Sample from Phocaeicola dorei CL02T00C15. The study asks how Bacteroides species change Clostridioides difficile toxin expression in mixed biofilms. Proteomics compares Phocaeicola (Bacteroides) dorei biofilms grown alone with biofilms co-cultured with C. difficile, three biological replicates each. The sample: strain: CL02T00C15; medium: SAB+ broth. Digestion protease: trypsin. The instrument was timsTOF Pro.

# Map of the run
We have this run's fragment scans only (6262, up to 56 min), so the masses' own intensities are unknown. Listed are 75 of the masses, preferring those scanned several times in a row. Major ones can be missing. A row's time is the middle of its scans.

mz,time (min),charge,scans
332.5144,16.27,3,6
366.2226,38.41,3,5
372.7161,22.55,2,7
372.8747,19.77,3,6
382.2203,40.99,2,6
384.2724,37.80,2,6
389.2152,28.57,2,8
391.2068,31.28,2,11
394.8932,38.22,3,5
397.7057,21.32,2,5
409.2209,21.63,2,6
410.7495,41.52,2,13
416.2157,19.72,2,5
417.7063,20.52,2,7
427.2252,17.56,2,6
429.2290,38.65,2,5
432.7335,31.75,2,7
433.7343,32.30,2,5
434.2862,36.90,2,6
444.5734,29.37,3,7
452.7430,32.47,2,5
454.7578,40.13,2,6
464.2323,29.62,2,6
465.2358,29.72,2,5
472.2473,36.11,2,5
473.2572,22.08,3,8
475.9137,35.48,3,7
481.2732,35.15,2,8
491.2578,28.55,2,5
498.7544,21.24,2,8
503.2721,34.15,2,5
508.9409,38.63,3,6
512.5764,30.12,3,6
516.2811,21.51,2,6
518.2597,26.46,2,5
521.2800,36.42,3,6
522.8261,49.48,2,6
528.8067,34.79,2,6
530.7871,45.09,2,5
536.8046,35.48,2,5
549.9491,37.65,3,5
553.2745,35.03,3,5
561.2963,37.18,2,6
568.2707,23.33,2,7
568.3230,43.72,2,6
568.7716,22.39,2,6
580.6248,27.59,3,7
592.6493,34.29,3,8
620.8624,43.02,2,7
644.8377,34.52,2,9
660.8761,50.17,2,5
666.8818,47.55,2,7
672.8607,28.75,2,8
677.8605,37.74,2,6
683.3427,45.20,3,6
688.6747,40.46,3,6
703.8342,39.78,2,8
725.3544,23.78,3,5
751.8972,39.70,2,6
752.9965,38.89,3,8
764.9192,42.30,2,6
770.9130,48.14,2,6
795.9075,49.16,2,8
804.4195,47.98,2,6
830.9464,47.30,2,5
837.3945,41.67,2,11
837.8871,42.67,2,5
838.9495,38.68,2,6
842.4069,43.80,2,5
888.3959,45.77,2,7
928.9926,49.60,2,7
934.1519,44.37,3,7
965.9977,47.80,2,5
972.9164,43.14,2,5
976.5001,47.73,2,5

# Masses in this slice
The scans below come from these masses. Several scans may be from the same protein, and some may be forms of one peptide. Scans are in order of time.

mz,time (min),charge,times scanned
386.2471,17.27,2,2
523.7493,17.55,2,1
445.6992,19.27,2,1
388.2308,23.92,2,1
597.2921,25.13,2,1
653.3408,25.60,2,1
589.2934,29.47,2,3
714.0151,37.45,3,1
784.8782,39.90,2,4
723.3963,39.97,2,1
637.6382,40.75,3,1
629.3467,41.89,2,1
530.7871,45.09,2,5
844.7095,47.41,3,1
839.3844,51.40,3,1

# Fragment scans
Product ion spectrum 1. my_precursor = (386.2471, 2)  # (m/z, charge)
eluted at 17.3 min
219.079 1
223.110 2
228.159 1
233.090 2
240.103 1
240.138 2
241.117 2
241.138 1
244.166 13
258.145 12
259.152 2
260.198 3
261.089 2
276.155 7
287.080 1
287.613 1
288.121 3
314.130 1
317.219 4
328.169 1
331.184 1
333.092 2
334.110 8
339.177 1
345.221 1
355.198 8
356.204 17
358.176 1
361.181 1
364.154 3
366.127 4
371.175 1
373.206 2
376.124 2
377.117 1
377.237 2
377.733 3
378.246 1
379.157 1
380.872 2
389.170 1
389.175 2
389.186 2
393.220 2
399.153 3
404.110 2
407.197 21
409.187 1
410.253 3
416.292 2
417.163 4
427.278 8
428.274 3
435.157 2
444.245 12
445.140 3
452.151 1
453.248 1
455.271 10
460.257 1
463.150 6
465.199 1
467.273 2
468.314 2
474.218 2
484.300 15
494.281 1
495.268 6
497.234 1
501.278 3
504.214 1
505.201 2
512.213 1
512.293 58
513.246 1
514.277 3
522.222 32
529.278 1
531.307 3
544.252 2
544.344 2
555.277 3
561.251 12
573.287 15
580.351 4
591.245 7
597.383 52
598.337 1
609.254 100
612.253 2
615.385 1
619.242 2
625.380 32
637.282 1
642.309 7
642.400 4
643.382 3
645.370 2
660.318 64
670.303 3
Plausible peptides:
  RAQVGIK (0.99)
Matched peaks:
  260.198 y2
  317.219 y3
  339.177 b3-NH3
  356.204 b3
  377.237 p-H2O^2
  377.733 p-NH3^2
  416.292 y4
  427.278 a4
  455.271 b4
  484.300 a5
  494.281 b5-H2O
  495.268 b5-NH3
  512.293 b5
  544.344 y5
  597.383 a6
  615.385 y6
  625.380 b6

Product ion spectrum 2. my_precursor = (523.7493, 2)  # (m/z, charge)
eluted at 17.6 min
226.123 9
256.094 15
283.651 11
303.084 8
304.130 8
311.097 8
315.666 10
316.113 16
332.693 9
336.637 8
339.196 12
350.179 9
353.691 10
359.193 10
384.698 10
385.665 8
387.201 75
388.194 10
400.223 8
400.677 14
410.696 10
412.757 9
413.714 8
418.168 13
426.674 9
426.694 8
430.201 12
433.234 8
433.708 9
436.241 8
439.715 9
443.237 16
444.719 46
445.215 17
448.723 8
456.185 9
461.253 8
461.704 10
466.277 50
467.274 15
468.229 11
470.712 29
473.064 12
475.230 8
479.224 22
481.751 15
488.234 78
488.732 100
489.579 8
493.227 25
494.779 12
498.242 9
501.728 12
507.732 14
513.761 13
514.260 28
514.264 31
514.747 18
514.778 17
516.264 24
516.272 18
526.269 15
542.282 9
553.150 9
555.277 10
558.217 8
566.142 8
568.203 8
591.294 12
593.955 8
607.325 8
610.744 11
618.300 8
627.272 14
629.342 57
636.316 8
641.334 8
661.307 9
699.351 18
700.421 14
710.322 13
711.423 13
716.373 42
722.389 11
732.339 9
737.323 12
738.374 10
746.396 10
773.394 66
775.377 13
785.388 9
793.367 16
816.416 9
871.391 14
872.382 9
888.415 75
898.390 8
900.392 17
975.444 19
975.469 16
Plausible peptides:
  ASDGSYYKR (0.99)
Matched peaks:
  256.094 b3-H2O
  350.179 y5-NH3^2
  387.201 y6^2
  444.719 y7^2
  466.277 y3
  479.224 y8-H2O^2
  488.234 y8^2
  514.747 p-H2O^2
  629.342 y4
  699.351 y5-NH3
  716.373 y5
  773.394 y6
  871.391 y7-NH3
  872.382 b8
  888.415 y7
  975.444 y8

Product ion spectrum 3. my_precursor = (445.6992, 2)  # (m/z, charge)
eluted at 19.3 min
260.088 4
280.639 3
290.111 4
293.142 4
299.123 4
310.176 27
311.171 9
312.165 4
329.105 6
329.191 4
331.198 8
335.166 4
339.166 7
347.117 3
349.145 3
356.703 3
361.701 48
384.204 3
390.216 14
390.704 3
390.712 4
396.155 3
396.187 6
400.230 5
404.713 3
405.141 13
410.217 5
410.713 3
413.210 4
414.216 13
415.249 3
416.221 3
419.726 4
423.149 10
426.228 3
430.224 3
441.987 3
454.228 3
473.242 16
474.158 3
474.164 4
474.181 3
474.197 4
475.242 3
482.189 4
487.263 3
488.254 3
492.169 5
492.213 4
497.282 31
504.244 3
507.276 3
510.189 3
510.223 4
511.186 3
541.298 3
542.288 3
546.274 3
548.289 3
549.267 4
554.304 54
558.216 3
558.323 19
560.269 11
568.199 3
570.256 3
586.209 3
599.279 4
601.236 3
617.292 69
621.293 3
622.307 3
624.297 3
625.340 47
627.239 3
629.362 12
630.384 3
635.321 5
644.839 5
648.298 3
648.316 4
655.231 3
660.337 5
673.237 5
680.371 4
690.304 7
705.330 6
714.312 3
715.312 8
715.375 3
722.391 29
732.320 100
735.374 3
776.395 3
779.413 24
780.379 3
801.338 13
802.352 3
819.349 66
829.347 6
Against scan 2, this peptide measures about 156.10 Da lighter. Shifted by that mass: that scan's y3 to 310.176 (y2 here), y4 to 473.242 (y3 here), y5 to 560.269 (y4 here), y6 to 617.292 (y5 here), y7 to 732.320 (y6 here).
Plausible peptides:
  ASDGSYYK (0.99)
Matched peaks:
  260.088 SDG internal
  280.639 y4^2
  310.176 y2
  347.117 SDGS internal
  423.149 DGSY internal
  473.242 y3
  560.269 y4
  599.279 y5-H2O
  617.292 y5
  714.312 y6-H2O
  732.320 y6
  801.338 y7-H2O
  819.349 y7

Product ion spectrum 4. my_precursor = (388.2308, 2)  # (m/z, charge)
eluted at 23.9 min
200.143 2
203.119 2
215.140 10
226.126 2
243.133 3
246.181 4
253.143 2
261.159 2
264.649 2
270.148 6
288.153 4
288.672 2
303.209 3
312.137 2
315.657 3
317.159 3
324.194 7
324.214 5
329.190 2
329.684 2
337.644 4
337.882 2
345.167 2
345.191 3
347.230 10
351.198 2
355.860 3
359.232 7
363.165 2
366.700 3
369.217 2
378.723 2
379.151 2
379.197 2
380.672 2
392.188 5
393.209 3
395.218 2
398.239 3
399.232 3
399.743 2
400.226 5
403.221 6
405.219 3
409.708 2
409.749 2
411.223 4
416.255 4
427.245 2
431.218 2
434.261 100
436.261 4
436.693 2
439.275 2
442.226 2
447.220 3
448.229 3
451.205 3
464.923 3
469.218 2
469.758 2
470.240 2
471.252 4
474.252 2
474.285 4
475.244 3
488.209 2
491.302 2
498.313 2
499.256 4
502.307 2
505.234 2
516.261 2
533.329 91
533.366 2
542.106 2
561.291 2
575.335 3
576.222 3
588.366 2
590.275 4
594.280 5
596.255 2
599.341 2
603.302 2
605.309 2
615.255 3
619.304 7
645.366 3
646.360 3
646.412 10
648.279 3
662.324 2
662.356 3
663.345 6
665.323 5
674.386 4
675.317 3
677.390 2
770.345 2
Plausible peptides:
  ELVSTVK (0.99)
Matched peaks:
  215.140 a2
  243.133 b2
  246.181 y2
  288.153 VST internal
  324.194 b3-H2O
  347.230 y3
  411.223 b4-H2O
  434.261 y4
  533.329 y5
  646.412 y6

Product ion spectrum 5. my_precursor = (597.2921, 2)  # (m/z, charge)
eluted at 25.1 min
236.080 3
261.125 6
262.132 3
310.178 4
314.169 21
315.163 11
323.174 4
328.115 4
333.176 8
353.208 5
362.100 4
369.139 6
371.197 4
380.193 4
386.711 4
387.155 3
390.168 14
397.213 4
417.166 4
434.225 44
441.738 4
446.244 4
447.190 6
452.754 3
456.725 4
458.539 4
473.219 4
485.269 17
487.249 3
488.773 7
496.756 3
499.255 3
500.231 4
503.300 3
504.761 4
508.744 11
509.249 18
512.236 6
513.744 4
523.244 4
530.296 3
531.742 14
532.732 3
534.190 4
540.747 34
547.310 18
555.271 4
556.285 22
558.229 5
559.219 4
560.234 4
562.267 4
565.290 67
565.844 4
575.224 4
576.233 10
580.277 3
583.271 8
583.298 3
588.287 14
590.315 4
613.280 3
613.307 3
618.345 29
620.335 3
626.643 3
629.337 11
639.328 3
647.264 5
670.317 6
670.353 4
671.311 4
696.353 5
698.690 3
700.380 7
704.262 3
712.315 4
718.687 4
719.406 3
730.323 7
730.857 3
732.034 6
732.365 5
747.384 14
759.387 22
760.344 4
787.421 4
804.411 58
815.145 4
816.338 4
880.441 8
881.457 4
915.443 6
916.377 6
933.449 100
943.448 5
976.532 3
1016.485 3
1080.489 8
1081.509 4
Plausible peptides:
  LM[Oxidation]EGEAITEGK (0.99)
Matched peaks:
  261.125 b2
  314.169 EAI internal
  315.163 y3-H2O
  333.176 y3
  390.168 b3
  434.225 y4
  447.190 b4
  508.744 y10-CH4SO^2
  512.236 b5-CH4SO
  531.742 y10-H2O^2
  540.747 y10^2
  547.310 y5
  558.229 b5-H2O
  565.290 p-CH4SO^2
  576.233 b5
  583.271 b6-CH4SO
  588.287 p-H2O^2
  618.345 y6
  647.264 b6
  696.353 b7-CH4SO
  747.384 y7
  760.344 b7
  804.411 y8
  915.443 y9-H2O
  933.449 y9
  1016.485 y10-CH4SO
  1080.489 y10

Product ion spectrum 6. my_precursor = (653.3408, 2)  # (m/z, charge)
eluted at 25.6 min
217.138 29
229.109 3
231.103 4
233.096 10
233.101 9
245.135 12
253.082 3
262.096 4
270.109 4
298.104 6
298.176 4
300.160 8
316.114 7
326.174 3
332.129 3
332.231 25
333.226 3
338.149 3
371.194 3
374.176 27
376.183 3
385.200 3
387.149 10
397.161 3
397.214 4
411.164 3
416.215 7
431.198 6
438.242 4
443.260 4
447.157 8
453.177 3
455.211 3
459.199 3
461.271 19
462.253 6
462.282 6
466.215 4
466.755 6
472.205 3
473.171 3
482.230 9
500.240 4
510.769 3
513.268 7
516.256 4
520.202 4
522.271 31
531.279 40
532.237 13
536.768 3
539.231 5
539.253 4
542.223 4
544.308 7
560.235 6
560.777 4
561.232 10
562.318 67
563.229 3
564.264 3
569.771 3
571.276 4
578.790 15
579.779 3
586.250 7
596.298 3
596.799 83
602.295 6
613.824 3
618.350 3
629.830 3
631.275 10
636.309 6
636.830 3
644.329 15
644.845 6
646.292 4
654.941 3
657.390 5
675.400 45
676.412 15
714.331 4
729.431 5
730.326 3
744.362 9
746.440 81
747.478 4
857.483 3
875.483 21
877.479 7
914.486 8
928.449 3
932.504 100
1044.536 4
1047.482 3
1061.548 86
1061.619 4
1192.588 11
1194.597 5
Plausible peptides:
  LMEGEAITEGKK (0.99)
Matched peaks:
  217.138 a2
  245.135 b2
  298.104 EGE-H2O internal
  316.114 EGE internal
  332.231 y3
  371.194 GEAI internal
  374.176 b3
  387.149 EGEA internal
  416.215 TEGK internal
  431.198 b4
  438.242 y8^2
  443.260 y4-H2O
  447.157 MEGE internal
  461.271 y4
  466.755 y9^2
  522.271 y10-H2O^2
  531.279 y10^2
  542.223 b5-H2O
  544.308 y5-H2O
  560.235 b5
  562.318 y5
  571.276 b11-H2O^2
  596.799 y11^2
  631.275 b6
  644.329 p-H2O^2
  657.390 y6-H2O
  675.400 y6
  744.362 b7
  746.440 y7
  857.483 y8-H2O
  875.483 y8
  914.486 y9-H2O
  932.504 y9
  1044.536 y10-NH3
  1061.548 y10
  1192.588 y11

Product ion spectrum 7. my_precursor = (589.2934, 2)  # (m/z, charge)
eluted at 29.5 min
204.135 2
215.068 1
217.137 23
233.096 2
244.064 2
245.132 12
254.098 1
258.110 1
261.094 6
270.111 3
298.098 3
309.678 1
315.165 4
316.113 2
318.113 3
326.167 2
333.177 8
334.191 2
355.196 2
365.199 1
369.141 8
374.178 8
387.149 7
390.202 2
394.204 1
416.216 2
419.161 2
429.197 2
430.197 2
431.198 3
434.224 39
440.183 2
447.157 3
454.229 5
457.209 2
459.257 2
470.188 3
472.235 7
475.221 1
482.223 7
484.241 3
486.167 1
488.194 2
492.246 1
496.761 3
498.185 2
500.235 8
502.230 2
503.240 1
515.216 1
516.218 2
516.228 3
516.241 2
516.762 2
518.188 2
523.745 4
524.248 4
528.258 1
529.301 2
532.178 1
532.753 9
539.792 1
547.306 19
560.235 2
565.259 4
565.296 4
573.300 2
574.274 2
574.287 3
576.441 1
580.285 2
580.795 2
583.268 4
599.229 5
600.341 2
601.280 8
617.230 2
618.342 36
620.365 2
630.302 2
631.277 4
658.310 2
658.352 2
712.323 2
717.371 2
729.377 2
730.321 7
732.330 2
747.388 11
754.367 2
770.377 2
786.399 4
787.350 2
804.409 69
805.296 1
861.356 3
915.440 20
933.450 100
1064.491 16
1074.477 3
Compared with scan 5, the neutral mass is about 16.00 Da lighter. Shared peaks include scan 5's y3, y4, y5, y6, y7, y8 and y9. Moved by the same mass: scan 5's b2 to 245.132, b3 to 374.178, b4 to 431.198, b5 to 560.235, b6 to 631.277.
Plausible peptides:
  LMEGEAITEGK (0.99)
Matched peaks:
  204.135 y2
  217.137 a2
  245.132 b2
  258.110 GEA internal
  309.678 y6^2
  315.165 y3-H2O
  316.113 EGE internal
  318.113 MEG internal
  333.177 y3
  365.199 y7-H2O^2
  374.178 b3
  387.149 EGEA internal
  416.216 y4-H2O
  431.198 b4
  434.224 y4
  447.157 MEGE internal
  523.745 y10-H2O^2
  524.248 y10-H2O^2+i
  529.301 y5-H2O
  532.753 y10^2
  547.306 y5
  560.235 b5
  580.285 p-H2O^2
  600.341 y6-H2O
  618.342 y6
  631.277 b6
  729.377 y7-H2O
  747.388 y7
  786.399 y8-H2O
  804.409 y8
  915.440 y9-H2O
  933.450 y9
  1064.491 y10

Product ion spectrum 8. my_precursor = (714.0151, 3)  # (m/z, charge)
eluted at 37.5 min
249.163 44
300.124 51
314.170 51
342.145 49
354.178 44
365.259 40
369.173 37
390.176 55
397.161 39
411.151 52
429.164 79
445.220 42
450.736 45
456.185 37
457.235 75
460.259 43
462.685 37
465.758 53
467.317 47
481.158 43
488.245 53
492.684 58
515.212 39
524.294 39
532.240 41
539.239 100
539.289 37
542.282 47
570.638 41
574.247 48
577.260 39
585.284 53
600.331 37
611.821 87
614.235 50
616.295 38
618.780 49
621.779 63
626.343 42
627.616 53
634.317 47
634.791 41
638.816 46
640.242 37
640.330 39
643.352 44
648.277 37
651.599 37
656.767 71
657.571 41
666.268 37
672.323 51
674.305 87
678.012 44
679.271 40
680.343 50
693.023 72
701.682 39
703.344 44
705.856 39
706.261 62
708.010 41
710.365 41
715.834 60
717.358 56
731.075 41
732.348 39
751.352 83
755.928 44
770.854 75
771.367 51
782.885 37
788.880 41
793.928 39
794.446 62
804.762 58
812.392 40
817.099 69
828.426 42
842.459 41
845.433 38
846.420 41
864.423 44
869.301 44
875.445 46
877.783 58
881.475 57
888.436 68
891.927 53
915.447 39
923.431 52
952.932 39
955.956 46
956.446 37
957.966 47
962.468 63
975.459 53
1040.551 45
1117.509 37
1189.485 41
Plausible peptides:
  TKEQLSM[Oxidation]NDFHLYAVEAK (0.90)
Matched peaks:
  457.235 y8-NH3^2
  465.758 y8^2
  532.240 b9^2
  539.289 y9^2
  600.331 b5
  674.305 b11^2
  708.010 p-H2O^3
  770.854 y13^2
  812.392 b13^2
  888.436 b15-H2O^2
  952.932 b16-H2O^2
  955.956 y16^2

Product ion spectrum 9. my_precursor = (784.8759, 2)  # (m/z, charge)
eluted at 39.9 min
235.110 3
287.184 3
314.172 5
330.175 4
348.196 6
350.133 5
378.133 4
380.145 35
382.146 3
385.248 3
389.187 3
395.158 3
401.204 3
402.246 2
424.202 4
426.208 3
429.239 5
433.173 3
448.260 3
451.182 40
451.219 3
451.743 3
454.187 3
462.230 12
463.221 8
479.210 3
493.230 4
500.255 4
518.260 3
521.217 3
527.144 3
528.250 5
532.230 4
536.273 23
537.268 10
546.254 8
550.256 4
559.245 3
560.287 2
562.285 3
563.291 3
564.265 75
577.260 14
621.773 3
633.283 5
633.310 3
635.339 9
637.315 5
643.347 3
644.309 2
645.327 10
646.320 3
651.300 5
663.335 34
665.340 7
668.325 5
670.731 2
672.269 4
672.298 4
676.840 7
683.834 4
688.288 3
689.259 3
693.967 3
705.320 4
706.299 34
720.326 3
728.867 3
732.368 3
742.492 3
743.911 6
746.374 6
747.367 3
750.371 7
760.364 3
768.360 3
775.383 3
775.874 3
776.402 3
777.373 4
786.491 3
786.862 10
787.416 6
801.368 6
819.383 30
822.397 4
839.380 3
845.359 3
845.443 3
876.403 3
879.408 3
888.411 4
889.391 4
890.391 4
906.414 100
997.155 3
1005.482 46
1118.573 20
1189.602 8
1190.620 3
Plausible peptides:
  TDYALVSLEDSNNK (0.99)
Matched peaks:
  350.133 DYA internal
  380.145 b3
  433.173 b4-H2O
  451.182 b4
  462.230 y4
  463.221 DYAL internal
  536.273 a5
  546.254 b5-H2O
  559.245 y5-H2O
  564.265 b5
  577.260 y5
  635.339 a6
  645.327 b6-H2O
  663.335 b6
  668.325 y12-NH3^2
  676.840 y12^2
  688.288 y6-H2O
  706.299 y6
  750.371 b7
  775.874 p-H2O^2
  801.368 y7-H2O
  819.383 y7
  845.443 b8-H2O
  888.411 y8-H2O
  889.391 y8-NH3
  906.414 y8
  1005.482 y9
  1118.573 y10
  1189.602 y11

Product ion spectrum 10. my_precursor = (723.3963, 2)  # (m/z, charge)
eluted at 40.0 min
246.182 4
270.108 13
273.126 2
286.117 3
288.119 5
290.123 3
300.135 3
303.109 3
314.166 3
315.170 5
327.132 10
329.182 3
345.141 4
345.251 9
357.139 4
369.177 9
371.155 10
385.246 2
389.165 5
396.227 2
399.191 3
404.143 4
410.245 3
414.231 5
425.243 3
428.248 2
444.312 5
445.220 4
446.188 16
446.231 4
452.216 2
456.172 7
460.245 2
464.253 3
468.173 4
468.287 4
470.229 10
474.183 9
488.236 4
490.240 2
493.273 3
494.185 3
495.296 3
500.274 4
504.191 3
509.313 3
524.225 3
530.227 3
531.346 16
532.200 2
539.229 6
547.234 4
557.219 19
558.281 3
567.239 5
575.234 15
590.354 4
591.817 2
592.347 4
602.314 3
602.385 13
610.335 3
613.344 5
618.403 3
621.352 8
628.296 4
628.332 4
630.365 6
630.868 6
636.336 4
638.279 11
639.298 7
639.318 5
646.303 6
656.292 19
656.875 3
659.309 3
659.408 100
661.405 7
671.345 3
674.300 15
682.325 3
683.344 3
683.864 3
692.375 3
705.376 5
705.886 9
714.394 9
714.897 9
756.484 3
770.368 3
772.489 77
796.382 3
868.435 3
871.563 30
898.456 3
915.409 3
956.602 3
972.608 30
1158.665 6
Plausible peptides:
  DATGETVIGASVVVK (0.99)
Matched peaks:
  246.182 y2
  270.108 b3-H2O
  288.119 b3
  327.132 b4-H2O
  329.182 IGAS internal
  345.141 b4
  345.251 y3
  385.246 SVVV internal
  389.165 TGET internal
  444.312 y4
  446.188 a5
  456.172 b5-H2O
  474.183 b5
  531.346 y5
  547.234 a6
  557.219 b6-H2O
  575.234 b6
  602.385 y6
  621.352 y13-H2O^2
  630.365 y13^2
  630.868 y13^2+i
  646.303 a7
  656.292 b7-H2O
  656.875 y14-H2O^2
  659.408 y7
  674.300 b7
  714.394 p-H2O^2
  714.897 p-H2O^2+i
  772.489 y8
  871.563 y9
  972.608 y10
  1158.665 y12

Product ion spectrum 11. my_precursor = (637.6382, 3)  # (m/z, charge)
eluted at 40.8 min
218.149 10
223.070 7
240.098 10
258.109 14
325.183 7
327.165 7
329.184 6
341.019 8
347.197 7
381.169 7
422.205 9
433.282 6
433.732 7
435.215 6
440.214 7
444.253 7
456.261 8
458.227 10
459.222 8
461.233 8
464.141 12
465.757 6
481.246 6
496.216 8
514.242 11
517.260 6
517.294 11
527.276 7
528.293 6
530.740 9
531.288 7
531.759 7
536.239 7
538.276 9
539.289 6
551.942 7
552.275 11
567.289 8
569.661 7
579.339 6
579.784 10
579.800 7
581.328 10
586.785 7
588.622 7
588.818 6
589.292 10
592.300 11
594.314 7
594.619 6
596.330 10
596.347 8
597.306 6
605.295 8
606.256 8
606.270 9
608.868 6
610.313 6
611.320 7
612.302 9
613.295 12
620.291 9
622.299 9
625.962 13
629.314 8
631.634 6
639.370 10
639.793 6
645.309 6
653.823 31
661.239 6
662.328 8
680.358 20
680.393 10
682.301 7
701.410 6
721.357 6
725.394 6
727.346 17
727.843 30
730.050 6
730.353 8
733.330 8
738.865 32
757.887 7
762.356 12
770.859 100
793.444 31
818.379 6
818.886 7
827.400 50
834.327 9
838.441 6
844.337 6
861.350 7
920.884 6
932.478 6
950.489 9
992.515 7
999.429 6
Against scan 8, the neutral mass is about 229.13 Da lighter. The peaks in common include scan 8's y8^2, y9^2 and y13^2.
Plausible peptides:
  EQLSM[Oxidation]NDFHLYAVEAK (0.99)
Matched peaks:
  218.149 y2
  240.098 b2-H2O
  258.109 b2
  329.184 y3-H2O
  347.197 y3
  440.214 b4-H2O
  458.227 b4
  464.141 SM[Oxidation]ND internal
  465.757 y8^2
  514.242 y13^3
  517.294 y5
  539.289 y9^2
  594.619 y15^3
  631.634 p-H2O^3
  645.309 y11-NH3^2
  653.823 y11^2
  680.358 y6
  727.346 y12^2
  733.330 b12^2
  762.356 y13-NH3^2
  770.859 y13^2
  793.444 y7
  818.379 y14-H2O^2
  818.886 y14-NH3^2
  827.400 y14^2
  834.327 b7

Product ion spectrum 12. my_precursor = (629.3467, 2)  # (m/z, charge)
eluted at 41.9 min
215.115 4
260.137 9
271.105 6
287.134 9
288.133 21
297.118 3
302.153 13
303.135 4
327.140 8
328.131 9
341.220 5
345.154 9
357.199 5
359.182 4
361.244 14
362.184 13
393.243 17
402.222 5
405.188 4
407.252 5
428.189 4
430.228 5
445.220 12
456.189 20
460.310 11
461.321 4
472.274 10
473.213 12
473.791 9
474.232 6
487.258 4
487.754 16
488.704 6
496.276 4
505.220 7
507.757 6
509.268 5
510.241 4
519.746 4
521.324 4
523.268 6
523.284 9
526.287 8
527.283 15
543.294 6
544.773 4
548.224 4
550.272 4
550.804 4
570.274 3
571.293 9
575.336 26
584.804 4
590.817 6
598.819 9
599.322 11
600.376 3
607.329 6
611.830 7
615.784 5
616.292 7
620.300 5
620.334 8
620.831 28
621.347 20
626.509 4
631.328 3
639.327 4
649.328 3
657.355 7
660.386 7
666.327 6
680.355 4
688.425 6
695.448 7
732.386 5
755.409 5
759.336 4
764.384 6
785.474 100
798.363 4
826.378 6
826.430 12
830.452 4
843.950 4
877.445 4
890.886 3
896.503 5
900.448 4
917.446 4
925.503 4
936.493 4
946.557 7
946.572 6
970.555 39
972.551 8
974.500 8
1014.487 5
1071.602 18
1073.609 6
Plausible peptides:
  WTGQPIDVTLK (0.99)
Matched peaks:
  260.137 a2
  287.134 TGQ internal
  288.133 b2
  327.140 b3-H2O
  345.154 b3
  361.244 y3
  393.243 y7^2
  445.220 a4
  456.189 b4-NH3
  460.310 y4
  473.213 b4
  526.287 PIDVT internal
  570.274 b5
  575.336 y5
  620.334 p-H2O^2
  620.831 p-NH3^2
  666.327 b6-NH3
  688.425 y6
  785.474 y7
  798.363 b7
  896.503 y8-NH3
  970.555 y9
  1071.602 y10

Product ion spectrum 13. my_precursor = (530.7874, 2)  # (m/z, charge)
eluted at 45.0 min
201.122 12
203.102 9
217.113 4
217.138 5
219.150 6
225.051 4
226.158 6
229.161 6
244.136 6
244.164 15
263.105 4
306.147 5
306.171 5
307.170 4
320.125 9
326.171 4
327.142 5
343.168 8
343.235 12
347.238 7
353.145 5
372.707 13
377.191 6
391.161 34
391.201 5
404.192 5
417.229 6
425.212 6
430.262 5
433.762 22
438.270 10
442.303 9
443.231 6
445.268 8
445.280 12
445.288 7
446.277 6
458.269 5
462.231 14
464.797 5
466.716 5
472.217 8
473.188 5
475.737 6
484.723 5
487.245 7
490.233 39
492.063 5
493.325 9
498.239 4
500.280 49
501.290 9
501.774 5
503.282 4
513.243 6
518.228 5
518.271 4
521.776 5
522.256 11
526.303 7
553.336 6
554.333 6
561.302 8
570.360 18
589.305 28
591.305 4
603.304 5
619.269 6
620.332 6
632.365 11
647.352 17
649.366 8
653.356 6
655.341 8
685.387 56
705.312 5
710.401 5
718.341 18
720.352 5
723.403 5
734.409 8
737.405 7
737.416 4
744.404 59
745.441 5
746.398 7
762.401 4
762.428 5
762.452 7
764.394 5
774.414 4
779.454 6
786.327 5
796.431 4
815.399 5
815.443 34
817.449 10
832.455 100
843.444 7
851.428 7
Plausible peptides:
  DIFDQVVPK (0.99)
Matched peaks:
  201.122 a2
  244.164 y2
  343.235 y3
  391.161 FDQ internal
  442.303 y4
  490.233 FDQV internal
  521.776 p-H2O^2
  553.336 y5-NH3
  570.360 y5
  619.269 b5
  685.387 y6
  718.341 b6
  815.443 y7-NH3
  832.455 y7

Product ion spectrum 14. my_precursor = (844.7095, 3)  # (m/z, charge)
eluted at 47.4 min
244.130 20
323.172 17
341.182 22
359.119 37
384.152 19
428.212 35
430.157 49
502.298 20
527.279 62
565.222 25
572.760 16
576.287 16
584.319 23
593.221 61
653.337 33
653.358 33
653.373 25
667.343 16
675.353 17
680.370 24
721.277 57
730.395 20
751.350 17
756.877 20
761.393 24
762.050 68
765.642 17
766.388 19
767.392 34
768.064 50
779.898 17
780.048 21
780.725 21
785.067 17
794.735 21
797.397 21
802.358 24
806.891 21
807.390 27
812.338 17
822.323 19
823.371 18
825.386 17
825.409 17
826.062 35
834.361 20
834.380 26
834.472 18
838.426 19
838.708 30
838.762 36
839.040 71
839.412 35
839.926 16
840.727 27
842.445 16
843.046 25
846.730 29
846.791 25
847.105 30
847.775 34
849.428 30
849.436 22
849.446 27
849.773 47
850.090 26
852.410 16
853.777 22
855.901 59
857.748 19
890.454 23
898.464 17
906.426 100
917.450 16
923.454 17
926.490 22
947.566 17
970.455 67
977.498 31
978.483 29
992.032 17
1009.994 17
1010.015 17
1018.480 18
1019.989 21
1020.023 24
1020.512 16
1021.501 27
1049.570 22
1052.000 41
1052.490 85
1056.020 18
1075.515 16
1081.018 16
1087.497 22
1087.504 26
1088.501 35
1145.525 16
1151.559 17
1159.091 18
Plausible peptides:
  GADDAYQTGSALISFHM[Oxidation]PFNDMK (0.85)
Matched peaks:
  359.119 b4
  430.157 b5
  565.222 a6
  593.221 b6
  721.277 b7
  751.350 y6
  822.323 b8
  834.380 y7-CH4SO
  838.708 p-H2O^3
  839.040 p-NH3^3
  855.901 y15^2
  906.426 y16^2
  970.455 y17^2
  1087.504 y19^2

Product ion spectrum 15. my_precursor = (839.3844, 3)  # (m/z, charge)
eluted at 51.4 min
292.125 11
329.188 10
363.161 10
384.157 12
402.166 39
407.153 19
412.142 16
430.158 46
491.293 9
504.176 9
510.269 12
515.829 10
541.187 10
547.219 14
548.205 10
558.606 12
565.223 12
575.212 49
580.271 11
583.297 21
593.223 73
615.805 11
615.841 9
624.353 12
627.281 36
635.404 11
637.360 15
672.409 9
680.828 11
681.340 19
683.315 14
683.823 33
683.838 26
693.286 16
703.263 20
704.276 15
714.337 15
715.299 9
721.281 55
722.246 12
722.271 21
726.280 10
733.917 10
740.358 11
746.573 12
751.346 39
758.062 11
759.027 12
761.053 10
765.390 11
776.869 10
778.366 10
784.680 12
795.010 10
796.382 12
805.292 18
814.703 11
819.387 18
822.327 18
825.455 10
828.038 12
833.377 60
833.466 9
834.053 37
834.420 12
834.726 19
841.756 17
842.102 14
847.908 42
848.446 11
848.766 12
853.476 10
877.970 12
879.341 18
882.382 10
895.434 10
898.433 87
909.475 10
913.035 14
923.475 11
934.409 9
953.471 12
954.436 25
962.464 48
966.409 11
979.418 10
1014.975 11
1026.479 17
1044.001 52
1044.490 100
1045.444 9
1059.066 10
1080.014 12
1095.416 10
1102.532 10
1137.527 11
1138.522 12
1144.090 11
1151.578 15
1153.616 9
Against scan 14, the neutral mass is about 15.98 Da lighter. The peaks in common include that scan's b5, b6, b7, b8 and y6. Shifted by that mass, divided by the ion's charge: scan 14's y15^2 to 847.908, y16^2 to 898.433, y17^2 to 962.464.
Plausible peptides:
  GADDAYQTGSALISFHMPFNDMK (0.90)
Matched peaks:
  402.166 a5
  412.142 b5-H2O
  430.158 b5
  565.223 a6
  575.212 b6-H2O
  593.223 b6
  627.281 y10^2
  683.823 y11^2
  693.286 a7
  703.263 b7-H2O
  721.281 b7
  740.358 y12^2
  751.346 y6
  805.292 b8-NH3
  819.387 y14^2
  822.327 b8
  833.377 p-H2O^3
  847.908 y15^2
  879.341 b9
  882.382 y7
  898.433 y16^2
  953.471 y17-H2O^2
  962.464 y17^2
  1044.001 y18^2

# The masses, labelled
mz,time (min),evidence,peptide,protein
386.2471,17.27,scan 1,RAQVGIK,NigD-like C-terminal beta sandwich domain-containing protein (A0A076IR86)
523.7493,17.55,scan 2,ASDGSYYKR,NigD-like C-terminal beta sandwich domain-containing protein (A0A076IR86)
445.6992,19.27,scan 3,ASDGSYYK,NigD-like C-terminal beta sandwich domain-containing protein (A0A076IR86)
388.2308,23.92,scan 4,ELVSTVK,NigD-like C-terminal beta sandwich domain-containing protein (A0A076IR86)
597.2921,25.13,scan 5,LM[Oxidation]EGEAITEGK,NigD-like C-terminal beta sandwich domain-containing protein (A0A076IR86)
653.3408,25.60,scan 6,LMEGEAITEGKK,NigD-like C-terminal beta sandwich domain-containing protein (A0A076IR86)
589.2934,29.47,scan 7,LMEGEAITEGK,NigD-like C-terminal beta sandwich domain-containing protein (A0A076IR86)
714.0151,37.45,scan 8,TKEQLSM[Oxidation]NDFHLYAVEAK,NigD-like C-terminal beta sandwich domain-containing protein (A0A076IR86)
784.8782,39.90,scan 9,TDYALVSLEDSNNK,NigD-like C-terminal beta sandwich domain-containing protein (A0A076IR86)
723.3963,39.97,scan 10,DATGETVIGASVVVK,SusC/RagA family TonB-linked outer membrane protein (A0A5C6L3M5)
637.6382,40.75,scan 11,EQLSM[Oxidation]NDFHLYAVEAK,NigD-like C-terminal beta sandwich domain-containing protein (A0A076IR86)
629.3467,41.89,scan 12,WTGQPIDVTLK,SusC/RagA family TonB-linked outer membrane protein (A0A5C6L3M5)
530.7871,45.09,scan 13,DIFDQVVPK,NigD-like C-terminal beta sandwich domain-containing protein (A0A076IR86)
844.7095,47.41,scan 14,GADDAYQTGSALISFHM[Oxidation]PFNDMK,NigD-like C-terminal beta sandwich domain-containing protein (A0A076IR86)
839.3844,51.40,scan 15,GADDAYQTGSALISFHMPFNDMK,NigD-like C-terminal beta sandwich domain-containing protein (A0A076IR86)

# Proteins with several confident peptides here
- Scans 1, 2, 3, 4, 5, 6, 7, 8, 9, 11, 13, 14 and 15: 11 peptides of NigD-like C-terminal beta sandwich domain-containing protein (CE91St7_28160, A0A076IR86). These scans cover residues 73-99, 126-139, 155-172, 185-207, 210-218 and 235-241 of its 251 residues.
- Scans 10 and 12: 2 peptides of SusC/RagA family TonB-linked outer membrane protein (FSA04_13465, A0A5C6L3M5). These scans cover residues 48-62 and 101-111 of its 1136 residues.